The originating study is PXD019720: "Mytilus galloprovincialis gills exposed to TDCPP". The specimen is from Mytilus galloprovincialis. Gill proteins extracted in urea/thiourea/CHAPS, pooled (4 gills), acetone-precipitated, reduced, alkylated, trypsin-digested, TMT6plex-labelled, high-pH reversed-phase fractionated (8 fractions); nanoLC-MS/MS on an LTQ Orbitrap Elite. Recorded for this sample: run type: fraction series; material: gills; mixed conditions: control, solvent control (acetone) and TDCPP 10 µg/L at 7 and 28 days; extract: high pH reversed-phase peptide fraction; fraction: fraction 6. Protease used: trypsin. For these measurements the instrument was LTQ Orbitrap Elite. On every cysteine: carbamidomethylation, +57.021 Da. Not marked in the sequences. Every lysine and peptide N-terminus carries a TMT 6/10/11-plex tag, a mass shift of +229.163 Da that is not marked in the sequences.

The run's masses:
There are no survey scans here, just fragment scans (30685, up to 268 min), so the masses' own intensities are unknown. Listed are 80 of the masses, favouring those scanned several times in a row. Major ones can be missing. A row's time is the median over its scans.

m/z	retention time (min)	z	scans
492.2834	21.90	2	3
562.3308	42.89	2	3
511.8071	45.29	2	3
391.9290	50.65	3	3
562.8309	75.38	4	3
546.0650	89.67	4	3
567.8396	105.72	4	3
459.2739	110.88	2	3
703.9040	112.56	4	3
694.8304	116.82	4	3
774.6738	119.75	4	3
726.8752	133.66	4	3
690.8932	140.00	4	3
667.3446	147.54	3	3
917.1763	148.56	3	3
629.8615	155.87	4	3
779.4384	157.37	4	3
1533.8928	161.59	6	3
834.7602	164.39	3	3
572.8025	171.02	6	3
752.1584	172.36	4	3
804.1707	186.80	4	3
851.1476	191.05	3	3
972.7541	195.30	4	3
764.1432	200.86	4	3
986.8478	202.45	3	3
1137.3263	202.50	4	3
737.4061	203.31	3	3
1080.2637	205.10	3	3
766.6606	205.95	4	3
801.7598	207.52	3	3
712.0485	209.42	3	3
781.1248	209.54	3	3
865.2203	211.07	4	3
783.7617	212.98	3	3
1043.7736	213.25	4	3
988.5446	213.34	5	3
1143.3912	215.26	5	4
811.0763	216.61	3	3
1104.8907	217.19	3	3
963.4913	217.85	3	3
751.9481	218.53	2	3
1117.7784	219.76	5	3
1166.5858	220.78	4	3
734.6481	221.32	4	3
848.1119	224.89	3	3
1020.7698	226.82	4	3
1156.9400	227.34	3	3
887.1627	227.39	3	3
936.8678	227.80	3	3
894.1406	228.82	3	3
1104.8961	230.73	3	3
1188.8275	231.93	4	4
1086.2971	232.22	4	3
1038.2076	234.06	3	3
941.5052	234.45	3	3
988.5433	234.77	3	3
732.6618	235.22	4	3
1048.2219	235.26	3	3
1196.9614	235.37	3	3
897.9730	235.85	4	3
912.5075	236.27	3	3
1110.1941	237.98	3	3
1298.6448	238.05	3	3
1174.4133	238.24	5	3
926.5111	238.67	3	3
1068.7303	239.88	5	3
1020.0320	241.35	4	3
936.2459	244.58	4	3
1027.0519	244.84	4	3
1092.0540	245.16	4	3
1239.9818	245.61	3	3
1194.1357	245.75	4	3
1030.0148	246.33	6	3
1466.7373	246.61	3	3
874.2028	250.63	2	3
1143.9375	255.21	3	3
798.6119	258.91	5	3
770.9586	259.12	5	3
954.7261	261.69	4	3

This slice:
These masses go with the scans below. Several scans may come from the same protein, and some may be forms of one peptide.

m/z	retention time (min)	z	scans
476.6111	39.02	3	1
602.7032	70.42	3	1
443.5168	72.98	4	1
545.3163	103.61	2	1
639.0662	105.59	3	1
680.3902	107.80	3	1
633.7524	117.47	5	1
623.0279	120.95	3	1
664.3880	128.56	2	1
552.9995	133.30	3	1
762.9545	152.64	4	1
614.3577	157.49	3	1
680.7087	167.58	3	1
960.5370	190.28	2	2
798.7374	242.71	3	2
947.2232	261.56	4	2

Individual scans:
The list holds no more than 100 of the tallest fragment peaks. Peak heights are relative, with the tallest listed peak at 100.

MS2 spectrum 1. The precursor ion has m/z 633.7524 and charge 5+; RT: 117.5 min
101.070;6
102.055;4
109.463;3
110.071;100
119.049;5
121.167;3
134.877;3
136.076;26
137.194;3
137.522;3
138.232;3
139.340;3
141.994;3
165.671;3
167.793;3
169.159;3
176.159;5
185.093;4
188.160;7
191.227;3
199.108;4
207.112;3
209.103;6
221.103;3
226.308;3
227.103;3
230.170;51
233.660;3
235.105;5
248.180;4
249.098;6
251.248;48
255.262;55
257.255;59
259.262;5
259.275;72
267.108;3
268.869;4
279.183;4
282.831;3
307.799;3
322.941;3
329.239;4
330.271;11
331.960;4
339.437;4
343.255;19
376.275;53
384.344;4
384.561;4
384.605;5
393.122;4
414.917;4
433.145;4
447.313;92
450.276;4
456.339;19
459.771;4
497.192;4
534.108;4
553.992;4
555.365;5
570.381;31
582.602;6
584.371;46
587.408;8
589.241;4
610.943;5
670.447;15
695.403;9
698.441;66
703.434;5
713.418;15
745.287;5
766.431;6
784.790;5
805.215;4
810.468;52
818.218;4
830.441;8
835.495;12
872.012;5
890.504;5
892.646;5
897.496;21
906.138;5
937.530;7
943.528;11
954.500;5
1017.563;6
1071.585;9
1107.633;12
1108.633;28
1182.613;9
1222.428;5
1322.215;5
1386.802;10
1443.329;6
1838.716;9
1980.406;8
Ions assigned: {"immonium H": 110.071, "y2": 447.313, "b4": 698.441, "y1": 376.275, "y5": 810.468, "whole tag": 230.170, "y3": 584.371, "b3": 570.381, "immonium Y": 136.076, "y6": 897.496, "b1": 343.255, "b2": 456.339, "y4": 713.418, "a4": 670.447, "b5": 835.495, "y4-H2O": 695.403, "internal EH-H2O": 249.098, "internal HA": 209.103, "immonium Q": 101.070, "internal AY": 235.105, "internal PE-CO": 199.108, "internal SP": 185.093, "immonium E": 102.055, "internal AY-CO": 207.112, "internal EH": 267.108, "internal PE": 227.103}
Proposed sequence: LLNQHQQLKDEIDAYSPEHAK
Probability correct: 99%
Competing matches: none close
From: Spectrin beta chain (MGAL_10B079156, A0A8B6DFL6)

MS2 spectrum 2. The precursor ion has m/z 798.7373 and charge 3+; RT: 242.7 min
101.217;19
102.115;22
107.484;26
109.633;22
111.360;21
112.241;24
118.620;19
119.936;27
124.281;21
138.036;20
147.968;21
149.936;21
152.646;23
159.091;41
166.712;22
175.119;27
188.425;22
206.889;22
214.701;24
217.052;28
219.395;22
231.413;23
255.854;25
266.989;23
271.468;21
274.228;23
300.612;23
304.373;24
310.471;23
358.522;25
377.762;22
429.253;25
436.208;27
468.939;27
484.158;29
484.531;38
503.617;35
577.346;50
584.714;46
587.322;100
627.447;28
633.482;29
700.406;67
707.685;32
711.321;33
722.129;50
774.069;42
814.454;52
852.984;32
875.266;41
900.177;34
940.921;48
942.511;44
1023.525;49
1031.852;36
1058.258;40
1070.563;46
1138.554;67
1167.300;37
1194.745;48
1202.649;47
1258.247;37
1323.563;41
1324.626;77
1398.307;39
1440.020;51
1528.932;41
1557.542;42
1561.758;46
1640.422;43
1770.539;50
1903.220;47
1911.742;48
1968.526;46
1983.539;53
Ions assigned: {"b3": 587.322, "y11": 1324.626, "y10": 1138.554, "b4": 700.406, "b5": 814.454, "y5": 577.346, "y9": 1023.525, "b7": 1070.563, "b6": 942.511, "immonium W": 159.091, "y1": 175.119}
Proposed sequence: IDEINQQWDSLMDLAAFR
Probability correct: 99%
Competing matches: none close
From: Spectrin beta chain (MGAL_10B079156, A0A8B6DFL6)

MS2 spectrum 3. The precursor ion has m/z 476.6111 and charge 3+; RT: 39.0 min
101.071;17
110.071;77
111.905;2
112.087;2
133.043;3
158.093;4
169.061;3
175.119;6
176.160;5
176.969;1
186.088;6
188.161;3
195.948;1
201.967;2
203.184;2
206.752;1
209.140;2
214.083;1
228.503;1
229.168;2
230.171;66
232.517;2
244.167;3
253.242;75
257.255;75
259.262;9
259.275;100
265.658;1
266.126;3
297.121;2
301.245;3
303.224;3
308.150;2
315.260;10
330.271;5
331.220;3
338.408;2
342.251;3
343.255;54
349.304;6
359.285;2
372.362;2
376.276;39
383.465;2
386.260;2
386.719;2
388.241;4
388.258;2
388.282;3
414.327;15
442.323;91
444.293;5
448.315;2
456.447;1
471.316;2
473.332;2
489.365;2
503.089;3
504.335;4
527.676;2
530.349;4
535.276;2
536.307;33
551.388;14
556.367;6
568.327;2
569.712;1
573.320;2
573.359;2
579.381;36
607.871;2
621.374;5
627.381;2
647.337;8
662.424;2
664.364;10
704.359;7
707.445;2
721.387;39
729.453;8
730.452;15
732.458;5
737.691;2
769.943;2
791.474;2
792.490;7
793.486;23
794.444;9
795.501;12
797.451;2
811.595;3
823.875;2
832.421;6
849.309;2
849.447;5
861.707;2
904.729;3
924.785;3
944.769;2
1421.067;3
Ions assigned: {"b2": 442.323, "immonium H": 110.071, "whole tag": 230.171, "b1": 343.255, "y4": 721.387, "y1": 376.276, "b3": 579.381, "y2": 536.307, "immonium Q": 101.071, "a2": 414.327, "a3": 551.388, "a1": 315.260, "y3": 664.364, "y3-NH3": 647.337, "y4-NH3": 704.359, "internal QG": 186.088, "y5-NH3": 832.421, "y5": 849.447, "internal QG-CO": 158.093, "immonium C(cam)": 133.043, "internal HQ": 266.126, "b4": 707.445}
Proposed sequence: LVHQGQCK
Probability correct: 99%
Competing matches: none close
From: Isoleucine--tRNA ligase, cytoplasmic (MGAL_10B019699, A0A8B6DZ60)

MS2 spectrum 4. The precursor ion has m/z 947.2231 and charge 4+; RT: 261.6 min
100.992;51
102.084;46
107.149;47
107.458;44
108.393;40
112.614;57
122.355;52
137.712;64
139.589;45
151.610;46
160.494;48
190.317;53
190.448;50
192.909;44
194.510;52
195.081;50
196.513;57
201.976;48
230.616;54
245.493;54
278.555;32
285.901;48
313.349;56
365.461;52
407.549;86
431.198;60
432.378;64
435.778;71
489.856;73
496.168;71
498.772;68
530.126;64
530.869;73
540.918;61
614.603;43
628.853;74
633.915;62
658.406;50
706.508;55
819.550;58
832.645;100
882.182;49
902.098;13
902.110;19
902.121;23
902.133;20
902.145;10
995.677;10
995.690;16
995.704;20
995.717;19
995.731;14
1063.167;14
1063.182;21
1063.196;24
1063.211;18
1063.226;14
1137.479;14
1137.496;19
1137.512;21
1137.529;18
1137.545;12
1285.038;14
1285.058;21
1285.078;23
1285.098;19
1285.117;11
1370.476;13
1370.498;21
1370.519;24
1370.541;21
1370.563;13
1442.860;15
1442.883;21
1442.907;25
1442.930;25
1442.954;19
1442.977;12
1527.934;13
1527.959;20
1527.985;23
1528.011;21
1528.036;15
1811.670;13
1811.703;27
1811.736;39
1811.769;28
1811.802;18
Ions assigned: nothing assigned
Proposed sequence: no reliable match

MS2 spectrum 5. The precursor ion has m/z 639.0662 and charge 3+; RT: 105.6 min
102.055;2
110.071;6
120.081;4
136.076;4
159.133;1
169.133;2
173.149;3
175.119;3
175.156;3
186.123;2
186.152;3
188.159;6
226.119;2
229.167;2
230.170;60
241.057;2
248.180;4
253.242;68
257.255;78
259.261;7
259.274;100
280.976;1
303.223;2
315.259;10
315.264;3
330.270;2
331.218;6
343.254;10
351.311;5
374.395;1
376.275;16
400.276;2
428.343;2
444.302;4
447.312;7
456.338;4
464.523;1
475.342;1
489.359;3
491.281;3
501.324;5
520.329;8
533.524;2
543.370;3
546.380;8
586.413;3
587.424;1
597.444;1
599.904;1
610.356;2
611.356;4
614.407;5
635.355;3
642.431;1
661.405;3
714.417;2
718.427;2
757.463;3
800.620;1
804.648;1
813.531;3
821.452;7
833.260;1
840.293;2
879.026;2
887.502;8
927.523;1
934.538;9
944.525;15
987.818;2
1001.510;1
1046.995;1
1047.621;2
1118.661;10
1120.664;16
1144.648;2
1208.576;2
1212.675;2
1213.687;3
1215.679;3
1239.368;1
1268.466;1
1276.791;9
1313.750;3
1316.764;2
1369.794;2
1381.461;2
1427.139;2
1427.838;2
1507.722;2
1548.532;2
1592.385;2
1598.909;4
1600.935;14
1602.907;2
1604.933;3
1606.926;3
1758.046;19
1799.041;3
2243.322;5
Ions assigned: {"whole tag": 230.170, "y1": 376.275, "y7": 944.525, "y6": 887.502, "y3": 546.380, "y2": 447.312, "b1": 331.218, "b4": 614.407, "b3": 501.324, "b2": 444.302, "a4": 586.413, "y4": 661.405, "a1": 303.223, "immonium E": 102.055}
Proposed sequence: TLGIKGPEDVAK
Probability correct: 90%
Competing matches: none close
From: Isoleucine--tRNA ligase, cytoplasmic (MGAL_10B019699, A0A8B6DZ60)

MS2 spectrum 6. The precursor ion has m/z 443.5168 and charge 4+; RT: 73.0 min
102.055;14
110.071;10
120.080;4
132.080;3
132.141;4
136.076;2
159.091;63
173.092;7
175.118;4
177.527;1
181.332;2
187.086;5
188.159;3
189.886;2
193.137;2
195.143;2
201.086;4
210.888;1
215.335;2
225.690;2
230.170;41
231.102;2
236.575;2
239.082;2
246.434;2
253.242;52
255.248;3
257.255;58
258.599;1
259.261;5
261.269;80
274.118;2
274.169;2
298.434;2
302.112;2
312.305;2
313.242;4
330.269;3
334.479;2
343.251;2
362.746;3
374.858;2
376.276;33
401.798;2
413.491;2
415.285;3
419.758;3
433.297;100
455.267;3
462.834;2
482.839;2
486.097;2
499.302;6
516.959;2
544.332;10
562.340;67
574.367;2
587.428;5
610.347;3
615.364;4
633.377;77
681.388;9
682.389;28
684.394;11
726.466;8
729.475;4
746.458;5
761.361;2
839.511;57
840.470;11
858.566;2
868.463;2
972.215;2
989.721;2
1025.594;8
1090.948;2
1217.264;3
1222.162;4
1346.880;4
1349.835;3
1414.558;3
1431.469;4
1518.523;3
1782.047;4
Ions assigned: {"y2": 433.297, "y4": 633.377, "y3": 562.340, "immonium W": 159.091, "b3": 839.511, "whole tag": 230.170, "y1": 376.276, "immonium E": 102.055, "immonium H": 110.071, "y3-H2O": 544.332, "b4": 1025.594, "internal AE-CO": 173.092, "y5": 746.458, "b1": 587.428, "internal AE": 201.086, "y4-H2O": 615.364, "y2-H2O": 415.285, "b2++": 362.746, "internal DW-CO": 274.118, "internal DW": 302.112}
Proposed sequence: KHDWIAEGK
Probability correct: 99%
Competing matches: none close
From: Spectrin beta chain (MGAL_10B079156, A0A8B6DFL6)

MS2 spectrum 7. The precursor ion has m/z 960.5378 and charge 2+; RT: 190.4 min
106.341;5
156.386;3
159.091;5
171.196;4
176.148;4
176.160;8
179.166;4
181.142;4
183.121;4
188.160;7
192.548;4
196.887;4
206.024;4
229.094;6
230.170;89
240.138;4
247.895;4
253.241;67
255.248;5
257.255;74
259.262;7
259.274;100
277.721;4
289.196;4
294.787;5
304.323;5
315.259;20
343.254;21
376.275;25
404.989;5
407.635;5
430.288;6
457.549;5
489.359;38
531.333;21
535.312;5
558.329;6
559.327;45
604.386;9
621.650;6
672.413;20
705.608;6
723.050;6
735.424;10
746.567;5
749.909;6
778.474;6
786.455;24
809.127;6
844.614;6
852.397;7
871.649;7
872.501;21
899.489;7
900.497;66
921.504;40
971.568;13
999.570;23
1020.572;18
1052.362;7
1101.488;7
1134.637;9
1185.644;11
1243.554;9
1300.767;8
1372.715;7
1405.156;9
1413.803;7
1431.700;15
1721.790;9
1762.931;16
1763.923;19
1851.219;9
Ions assigned: {"whole tag": 230.170, "b6": 900.497, "b3": 559.327, "y5": 921.504, "y2": 489.359, "y1": 376.275, "b5": 786.455, "b7": 999.570, "a6": 872.501, "b1": 343.254, "a3": 531.333, "a1": 315.259, "b4": 672.413, "y6": 1020.572, "b10": 1431.700, "a7": 971.568, "b8": 1185.644, "y4": 735.424, "y3": 604.386, "b2": 430.288, "immonium W": 159.091}
Proposed sequence: ISEINNVWMDLK
Probability correct: 99%
Competing matches: none close
From: Spectrin beta chain (MGAL_10B079156, A0A8B6DFL6)

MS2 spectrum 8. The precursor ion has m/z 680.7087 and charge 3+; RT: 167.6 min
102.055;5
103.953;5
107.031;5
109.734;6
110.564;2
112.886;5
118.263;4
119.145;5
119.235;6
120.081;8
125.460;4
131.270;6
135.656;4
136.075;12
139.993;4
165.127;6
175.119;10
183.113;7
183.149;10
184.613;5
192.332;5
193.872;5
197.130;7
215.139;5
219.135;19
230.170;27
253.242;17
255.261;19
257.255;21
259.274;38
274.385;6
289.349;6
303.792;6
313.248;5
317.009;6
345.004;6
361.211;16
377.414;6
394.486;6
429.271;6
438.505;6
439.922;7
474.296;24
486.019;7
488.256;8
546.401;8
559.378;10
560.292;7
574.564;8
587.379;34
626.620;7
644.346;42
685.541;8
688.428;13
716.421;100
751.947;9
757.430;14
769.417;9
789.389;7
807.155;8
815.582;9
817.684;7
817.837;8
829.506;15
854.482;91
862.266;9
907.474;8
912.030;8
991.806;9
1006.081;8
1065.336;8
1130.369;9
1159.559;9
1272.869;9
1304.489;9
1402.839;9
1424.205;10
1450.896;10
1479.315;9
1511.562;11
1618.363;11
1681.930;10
Ions assigned: {"b4": 716.421, "y8": 854.482, "y6": 644.346, "b3": 587.379, "whole tag": 230.170, "b2": 474.296, "b1": 361.211, "b5": 829.506, "y7": 757.430, "a4": 688.428, "a3": 559.378, "y1": 175.119, "y4": 488.256, "immonium E": 102.055}
Proposed sequence: MLLEINQDPLGVQGQR
Probability correct: 99%
Competing matches: none close
From: Alpha-N-acetylgalactosaminidase (MGAL_10B086417, A0A8B6CJB2)

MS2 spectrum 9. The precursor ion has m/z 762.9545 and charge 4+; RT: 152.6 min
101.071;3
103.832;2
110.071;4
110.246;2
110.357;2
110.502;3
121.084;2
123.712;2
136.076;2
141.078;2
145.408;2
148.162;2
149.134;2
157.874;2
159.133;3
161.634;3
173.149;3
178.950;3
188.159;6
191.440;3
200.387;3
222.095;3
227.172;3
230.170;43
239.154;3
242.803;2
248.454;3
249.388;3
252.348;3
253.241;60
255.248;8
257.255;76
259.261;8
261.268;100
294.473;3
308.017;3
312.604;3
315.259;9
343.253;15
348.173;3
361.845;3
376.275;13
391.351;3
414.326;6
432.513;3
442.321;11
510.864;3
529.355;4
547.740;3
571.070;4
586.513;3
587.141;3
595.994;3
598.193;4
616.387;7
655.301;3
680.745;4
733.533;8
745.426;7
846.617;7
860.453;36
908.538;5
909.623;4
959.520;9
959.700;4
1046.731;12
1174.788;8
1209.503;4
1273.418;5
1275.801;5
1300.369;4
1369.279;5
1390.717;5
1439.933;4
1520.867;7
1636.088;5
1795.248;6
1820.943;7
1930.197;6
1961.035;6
Ions assigned: {"whole tag": 230.170, "b6": 860.453, "b1": 343.253, "y1": 376.275, "y5": 1046.731, "b2": 442.321, "b7": 959.520, "a1": 315.259, "y2": 733.533, "y6": 1174.788, "b5": 745.426, "b4": 616.387, "y3": 846.617, "a2": 414.326, "y4": 959.700, "b3": 529.355, "immonium Q": 101.071}
Proposed sequence: LVSSEDVGKDEASVQSLLKK
Probability correct: 99%
Competing matches: none close
From: Spectrin beta chain (MGAL_10B079156, A0A8B6DFL6)

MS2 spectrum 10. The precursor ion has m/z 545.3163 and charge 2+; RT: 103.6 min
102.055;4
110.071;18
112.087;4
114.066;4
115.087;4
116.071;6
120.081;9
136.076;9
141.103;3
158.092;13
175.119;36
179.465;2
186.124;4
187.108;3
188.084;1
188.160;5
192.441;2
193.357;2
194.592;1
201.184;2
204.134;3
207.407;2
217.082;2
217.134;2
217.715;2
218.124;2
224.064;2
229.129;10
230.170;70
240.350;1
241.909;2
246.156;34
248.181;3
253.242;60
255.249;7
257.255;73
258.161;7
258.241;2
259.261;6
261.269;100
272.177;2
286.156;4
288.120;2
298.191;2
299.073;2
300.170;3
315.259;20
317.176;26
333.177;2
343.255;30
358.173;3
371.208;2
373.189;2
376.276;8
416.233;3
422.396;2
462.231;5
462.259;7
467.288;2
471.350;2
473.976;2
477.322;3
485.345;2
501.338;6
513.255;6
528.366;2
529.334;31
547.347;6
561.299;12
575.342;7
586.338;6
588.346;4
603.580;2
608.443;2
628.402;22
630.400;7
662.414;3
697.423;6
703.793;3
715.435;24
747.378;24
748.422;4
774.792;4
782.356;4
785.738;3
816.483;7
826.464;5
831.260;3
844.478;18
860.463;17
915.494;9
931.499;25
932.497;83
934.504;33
Ions assigned: {"whole tag": 230.170, "y1": 175.119, "y2": 246.156, "b2": 529.334, "b1": 343.255, "b4": 715.435, "y6": 747.378, "b3": 628.402, "a1": 315.259, "b5": 844.478, "y1-NH3": 158.092, "y5": 561.299, "y2-NH3": 229.129, "a5": 816.483, "a2": 501.338, "b4-H2O": 697.423, "y4": 462.231, "b5-H2O": 826.464, "immonium E": 102.055, "immonium R-NH3": 112.087, "y3-NH3": 358.173, "internal WVS": 373.189, "internal SEA": 288.120}
Proposed sequence: LWVSEAR
Probability correct: 99%
Competing matches: none close
From: 116 kDa U5 small nuclear ribonucleoprotein component (MGAL_10B004297, A0A8B6CI49)

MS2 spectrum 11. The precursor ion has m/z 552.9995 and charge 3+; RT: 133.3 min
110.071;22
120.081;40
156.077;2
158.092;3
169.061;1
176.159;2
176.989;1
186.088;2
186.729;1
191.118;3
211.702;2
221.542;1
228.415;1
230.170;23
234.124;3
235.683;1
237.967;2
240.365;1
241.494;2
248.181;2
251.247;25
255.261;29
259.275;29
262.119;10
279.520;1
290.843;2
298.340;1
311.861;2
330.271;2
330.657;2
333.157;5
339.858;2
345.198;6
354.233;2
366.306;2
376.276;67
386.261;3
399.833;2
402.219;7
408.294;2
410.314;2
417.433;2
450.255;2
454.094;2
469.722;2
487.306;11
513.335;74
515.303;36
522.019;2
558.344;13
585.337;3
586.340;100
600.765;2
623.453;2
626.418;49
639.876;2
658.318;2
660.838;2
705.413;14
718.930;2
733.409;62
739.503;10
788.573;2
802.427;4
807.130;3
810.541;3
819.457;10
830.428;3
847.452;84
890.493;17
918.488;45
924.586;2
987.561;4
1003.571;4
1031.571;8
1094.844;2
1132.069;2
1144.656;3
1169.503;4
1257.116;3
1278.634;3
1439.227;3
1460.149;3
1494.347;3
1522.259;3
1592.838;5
Ions assigned: {"b4": 586.340, "b6": 847.452, "y2": 513.335, "y1": 376.276, "b5": 733.409, "y3": 626.418, "b7": 918.488, "immonium F": 120.081, "b3": 515.303, "whole tag": 230.170, "immonium H": 110.071, "a7": 890.493, "a5": 705.413, "a4": 558.344, "a3": 487.306, "a6": 819.457, "y4": 739.503, "internal FN": 262.119, "b8": 1031.571, "b2": 402.219, "b1": 345.198, "internal AFN": 333.157, "internal NA-CO": 158.092, "y5": 810.541, "b9": 1144.656, "internal FN-CO": 234.124, "b6-NH3": 830.428, "y6": 924.586, "internal NA": 186.088}
Proposed sequence: DGLAFNAIIHK
Probability correct: 99%
Competing matches: none close
From: Spectrin beta chain (MGAL_10B079156, A0A8B6DFL6)

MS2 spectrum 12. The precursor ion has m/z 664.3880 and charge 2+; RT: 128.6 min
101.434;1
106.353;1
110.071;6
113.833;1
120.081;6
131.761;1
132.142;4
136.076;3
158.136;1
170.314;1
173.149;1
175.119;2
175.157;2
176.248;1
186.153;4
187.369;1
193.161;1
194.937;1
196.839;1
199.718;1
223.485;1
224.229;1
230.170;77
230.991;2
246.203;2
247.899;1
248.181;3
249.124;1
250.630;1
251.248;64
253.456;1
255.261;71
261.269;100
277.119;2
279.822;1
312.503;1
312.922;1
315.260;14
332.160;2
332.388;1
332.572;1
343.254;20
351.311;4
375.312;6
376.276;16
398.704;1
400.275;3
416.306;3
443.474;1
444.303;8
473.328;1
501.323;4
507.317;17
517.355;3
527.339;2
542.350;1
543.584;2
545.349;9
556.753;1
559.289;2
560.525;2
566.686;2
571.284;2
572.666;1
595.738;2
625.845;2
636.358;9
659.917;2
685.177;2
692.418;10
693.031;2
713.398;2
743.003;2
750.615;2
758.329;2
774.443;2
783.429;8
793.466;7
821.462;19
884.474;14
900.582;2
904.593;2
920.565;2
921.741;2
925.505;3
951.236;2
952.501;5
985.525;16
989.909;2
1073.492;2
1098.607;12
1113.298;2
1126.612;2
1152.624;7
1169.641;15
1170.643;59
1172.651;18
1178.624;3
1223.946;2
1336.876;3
Ions assigned: {"whole tag": 230.170, "b1": 343.254, "b5": 821.462, "y2": 507.317, "y1": 376.276, "y6": 985.525, "a1": 315.260, "y5": 884.474, "b4": 692.418, "y3": 636.358, "b3": 545.349, "y4": 783.429, "b2": 444.303, "a5": 793.466, "immonium F": 120.081, "b6": 952.501, "a2": 416.306, "a3": 517.355, "b3-H2O": 527.339}
Proposed sequence: LTTFEMK
Probability correct: 99%
Competing matches: none close
From: Spectrin beta chain (MGAL_10B079156, A0A8B6DFL6)

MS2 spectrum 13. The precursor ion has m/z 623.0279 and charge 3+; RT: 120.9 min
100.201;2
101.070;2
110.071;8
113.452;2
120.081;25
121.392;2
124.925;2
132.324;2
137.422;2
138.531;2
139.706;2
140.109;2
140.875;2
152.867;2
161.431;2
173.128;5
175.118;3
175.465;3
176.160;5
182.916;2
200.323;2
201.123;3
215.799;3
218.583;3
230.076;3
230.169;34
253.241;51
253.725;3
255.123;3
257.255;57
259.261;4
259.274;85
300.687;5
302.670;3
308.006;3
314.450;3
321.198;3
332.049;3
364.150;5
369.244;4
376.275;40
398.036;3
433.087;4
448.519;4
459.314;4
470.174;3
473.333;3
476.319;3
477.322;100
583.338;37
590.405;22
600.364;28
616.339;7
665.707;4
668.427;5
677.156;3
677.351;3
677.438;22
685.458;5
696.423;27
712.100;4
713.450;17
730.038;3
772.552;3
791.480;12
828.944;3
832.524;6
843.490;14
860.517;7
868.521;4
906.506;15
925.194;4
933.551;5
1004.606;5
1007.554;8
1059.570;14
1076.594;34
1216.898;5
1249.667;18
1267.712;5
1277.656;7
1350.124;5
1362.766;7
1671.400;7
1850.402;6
Ions assigned: {"y2": 477.322, "y1": 376.275, "b3-NH3": 583.338, "whole tag": 230.169, "b7": 1076.594, "b3": 600.364, "b4-NH3": 696.423, "immonium F": 120.081, "y3": 590.405, "y4": 677.438, "a9": 1249.667, "b4": 713.450, "y6": 906.506, "b5-NH3": 843.490, "b7-NH3": 1059.570, "y5": 791.480, "y7": 1007.554, "b9": 1277.656, "b5": 860.517, "a5": 832.524, "b3++": 300.687, "internal SL-CO": 173.128, "a4": 685.458, "y9": 1267.712, "internal FTD": 364.150, "y2-H2O": 459.314, "internal DN": 230.076, "internal SL": 201.123}
Proposed sequence: RVDIFTDNSLTK
Probability correct: 99%
Competing matches: none close
From: Isoleucine--tRNA ligase, cytoplasmic (MGAL_10B019699, A0A8B6DZ60)

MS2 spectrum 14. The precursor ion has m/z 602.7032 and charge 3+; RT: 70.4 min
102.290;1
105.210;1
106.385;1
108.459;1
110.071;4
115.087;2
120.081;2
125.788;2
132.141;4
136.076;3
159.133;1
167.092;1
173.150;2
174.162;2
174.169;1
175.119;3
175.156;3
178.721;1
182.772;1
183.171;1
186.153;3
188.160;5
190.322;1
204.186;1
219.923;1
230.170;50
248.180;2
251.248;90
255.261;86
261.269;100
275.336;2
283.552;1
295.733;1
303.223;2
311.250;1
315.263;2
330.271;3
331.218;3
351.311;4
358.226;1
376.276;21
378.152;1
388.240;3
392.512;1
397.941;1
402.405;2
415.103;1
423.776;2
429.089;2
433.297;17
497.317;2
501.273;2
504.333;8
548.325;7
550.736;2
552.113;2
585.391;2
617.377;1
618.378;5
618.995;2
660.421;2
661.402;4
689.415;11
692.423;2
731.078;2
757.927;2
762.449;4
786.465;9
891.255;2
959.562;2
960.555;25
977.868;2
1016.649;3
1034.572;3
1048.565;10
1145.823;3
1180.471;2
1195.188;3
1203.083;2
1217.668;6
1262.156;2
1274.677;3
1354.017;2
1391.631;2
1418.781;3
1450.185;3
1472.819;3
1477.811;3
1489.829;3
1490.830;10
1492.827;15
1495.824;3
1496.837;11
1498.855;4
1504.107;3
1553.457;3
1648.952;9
Ions assigned: {"whole tag": 230.170, "y7": 960.555, "y1": 376.276, "y2": 433.297, "y3": 548.325, "y4": 661.402, "y5": 762.449, "b1": 331.218, "b2": 388.240, "b4++": 423.776, "a1": 303.223}
Proposed sequence: TGTKPTTIDGK
Probability correct: 90%
Competing matches: none close
From: Uncharacterized protein (MGAL_10B004440, A0A8B6GZH6)

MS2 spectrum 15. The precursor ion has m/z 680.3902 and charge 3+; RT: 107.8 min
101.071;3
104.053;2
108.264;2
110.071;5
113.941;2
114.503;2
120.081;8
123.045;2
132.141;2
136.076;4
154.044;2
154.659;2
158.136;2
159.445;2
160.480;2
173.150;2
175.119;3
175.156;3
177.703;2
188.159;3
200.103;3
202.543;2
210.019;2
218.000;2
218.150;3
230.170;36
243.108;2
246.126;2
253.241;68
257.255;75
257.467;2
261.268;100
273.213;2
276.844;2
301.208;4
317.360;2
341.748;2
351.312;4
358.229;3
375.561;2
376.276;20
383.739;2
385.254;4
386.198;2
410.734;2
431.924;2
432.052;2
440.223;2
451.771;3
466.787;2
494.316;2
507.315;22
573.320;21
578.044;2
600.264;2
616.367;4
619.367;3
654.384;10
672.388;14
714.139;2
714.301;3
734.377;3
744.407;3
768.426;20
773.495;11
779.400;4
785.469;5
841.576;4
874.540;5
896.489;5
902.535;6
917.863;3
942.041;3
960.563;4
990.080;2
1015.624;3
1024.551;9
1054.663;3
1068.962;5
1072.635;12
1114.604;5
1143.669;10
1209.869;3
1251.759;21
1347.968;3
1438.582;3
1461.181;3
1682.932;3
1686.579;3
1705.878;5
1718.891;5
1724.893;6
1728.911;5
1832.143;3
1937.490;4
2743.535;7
Ions assigned: {"whole tag": 230.170, "y2": 507.315, "y1": 376.276, "y4": 768.426, "b6": 1072.635, "b3": 773.495, "y3": 654.384, "b7": 1143.669, "y7": 1024.551, "immonium F": 120.081, "b4": 902.535, "y5": 896.489, "a4": 874.540, "b1": 301.208, "b4++": 451.771, "b5": 1015.624, "immonium Q": 101.071, "a1": 273.213, "immonium M": 104.053}
Proposed sequence: AKDEIGAQNFMK
Probability correct: 99%
Competing matches: none close
From: Spectrin beta chain (MGAL_10B079156, A0A8B6DFL6)

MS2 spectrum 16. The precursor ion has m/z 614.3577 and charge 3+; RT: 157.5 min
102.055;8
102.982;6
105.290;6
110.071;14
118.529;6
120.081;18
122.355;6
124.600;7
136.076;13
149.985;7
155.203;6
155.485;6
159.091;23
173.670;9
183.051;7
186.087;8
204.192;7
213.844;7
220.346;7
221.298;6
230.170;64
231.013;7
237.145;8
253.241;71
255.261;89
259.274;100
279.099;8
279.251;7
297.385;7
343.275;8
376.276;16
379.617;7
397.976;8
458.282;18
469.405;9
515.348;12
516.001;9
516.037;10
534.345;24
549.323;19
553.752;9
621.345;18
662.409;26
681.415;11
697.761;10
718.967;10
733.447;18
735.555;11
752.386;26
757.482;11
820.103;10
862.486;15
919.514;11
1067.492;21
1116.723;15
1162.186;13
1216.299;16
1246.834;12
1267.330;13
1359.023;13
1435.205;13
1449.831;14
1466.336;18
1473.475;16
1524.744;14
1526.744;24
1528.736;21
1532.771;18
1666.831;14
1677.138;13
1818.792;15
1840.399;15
Ions assigned: {"whole tag": 230.170, "b4": 662.409, "y3": 534.345, "b3": 549.323, "immonium F": 120.081, "b5": 733.447, "y1": 376.276, "b6": 862.486, "immonium Y": 136.076, "y4": 681.415, "b7": 919.514, "immonium E": 102.055}
Proposed sequence: GVYLAEGQLFASK
Probability correct: 90%
Competing matches: none close
From: Cytosol aminopeptidase (MGAL_10B092340A, A0A8B6DRY9)

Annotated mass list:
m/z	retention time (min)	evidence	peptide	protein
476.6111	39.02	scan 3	LVHQGQCK	Isoleucine--tRNA ligase, cytoplasmic (A0A8B6DZ60)
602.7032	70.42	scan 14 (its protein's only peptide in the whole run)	TGTKPTTIDGK	Uncharacterized protein (A0A8B6GZH6) (rests on one peptide)
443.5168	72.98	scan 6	KHDWIAEGK	Spectrin beta chain (A0A8B6DFL6)
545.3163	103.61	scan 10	LWVSEAR	116 kDa U5 small nuclear ribonucleoprotein component (A0A8B6CI49)
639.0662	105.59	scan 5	TLGIKGPEDVAK	Isoleucine--tRNA ligase, cytoplasmic (A0A8B6DZ60)
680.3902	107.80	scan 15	AKDEIGAQNFMK	Spectrin beta chain (A0A8B6DFL6)
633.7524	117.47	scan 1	LLNQHQQLKDEIDAYSPEHAK	Spectrin beta chain (A0A8B6DFL6)
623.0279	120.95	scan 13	RVDIFTDNSLTK	Isoleucine--tRNA ligase, cytoplasmic (A0A8B6DZ60)
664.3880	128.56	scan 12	LTTFEMK	Spectrin beta chain (A0A8B6DFL6)
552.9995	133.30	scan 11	DGLAFNAIIHK	Spectrin beta chain (A0A8B6DFL6)
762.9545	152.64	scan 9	LVSSEDVGKDEASVQSLLKK	Spectrin beta chain (A0A8B6DFL6)
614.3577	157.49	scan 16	GVYLAEGQLFASK	Cytosol aminopeptidase (A0A8B6DRY9)
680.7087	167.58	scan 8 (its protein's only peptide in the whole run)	MLLEINQDPLGVQGQR	Alpha-N-acetylgalactosaminidase (A0A8B6CJB2) (rests on one peptide)
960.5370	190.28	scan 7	ISEINNVWMDLK	Spectrin beta chain (A0A8B6DFL6)
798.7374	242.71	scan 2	IDEINQQWDSLMDLAAFR	Spectrin beta chain (A0A8B6DFL6)
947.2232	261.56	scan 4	not assigned	-

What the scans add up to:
- Scans 1, 2, 6, 7, 9, 11, 12 and 15: 8 peptides of Spectrin beta chain (MGAL_10B079156, A0A8B6DFL6). These scans cover residues 199-209, 718-735, 765-784, 1036-1047, 1099-1119, 1628-1639, 2086-2092 and 2288-2296 of its 2427 residues.
- Scans 3, 5 and 13: 3 peptides of Isoleucine--tRNA ligase, cytoplasmic (MGAL_10B019699, A0A8B6DZ60). These scans cover residues 99-110, 388-395 and 1152-1163 of its 1274 residues.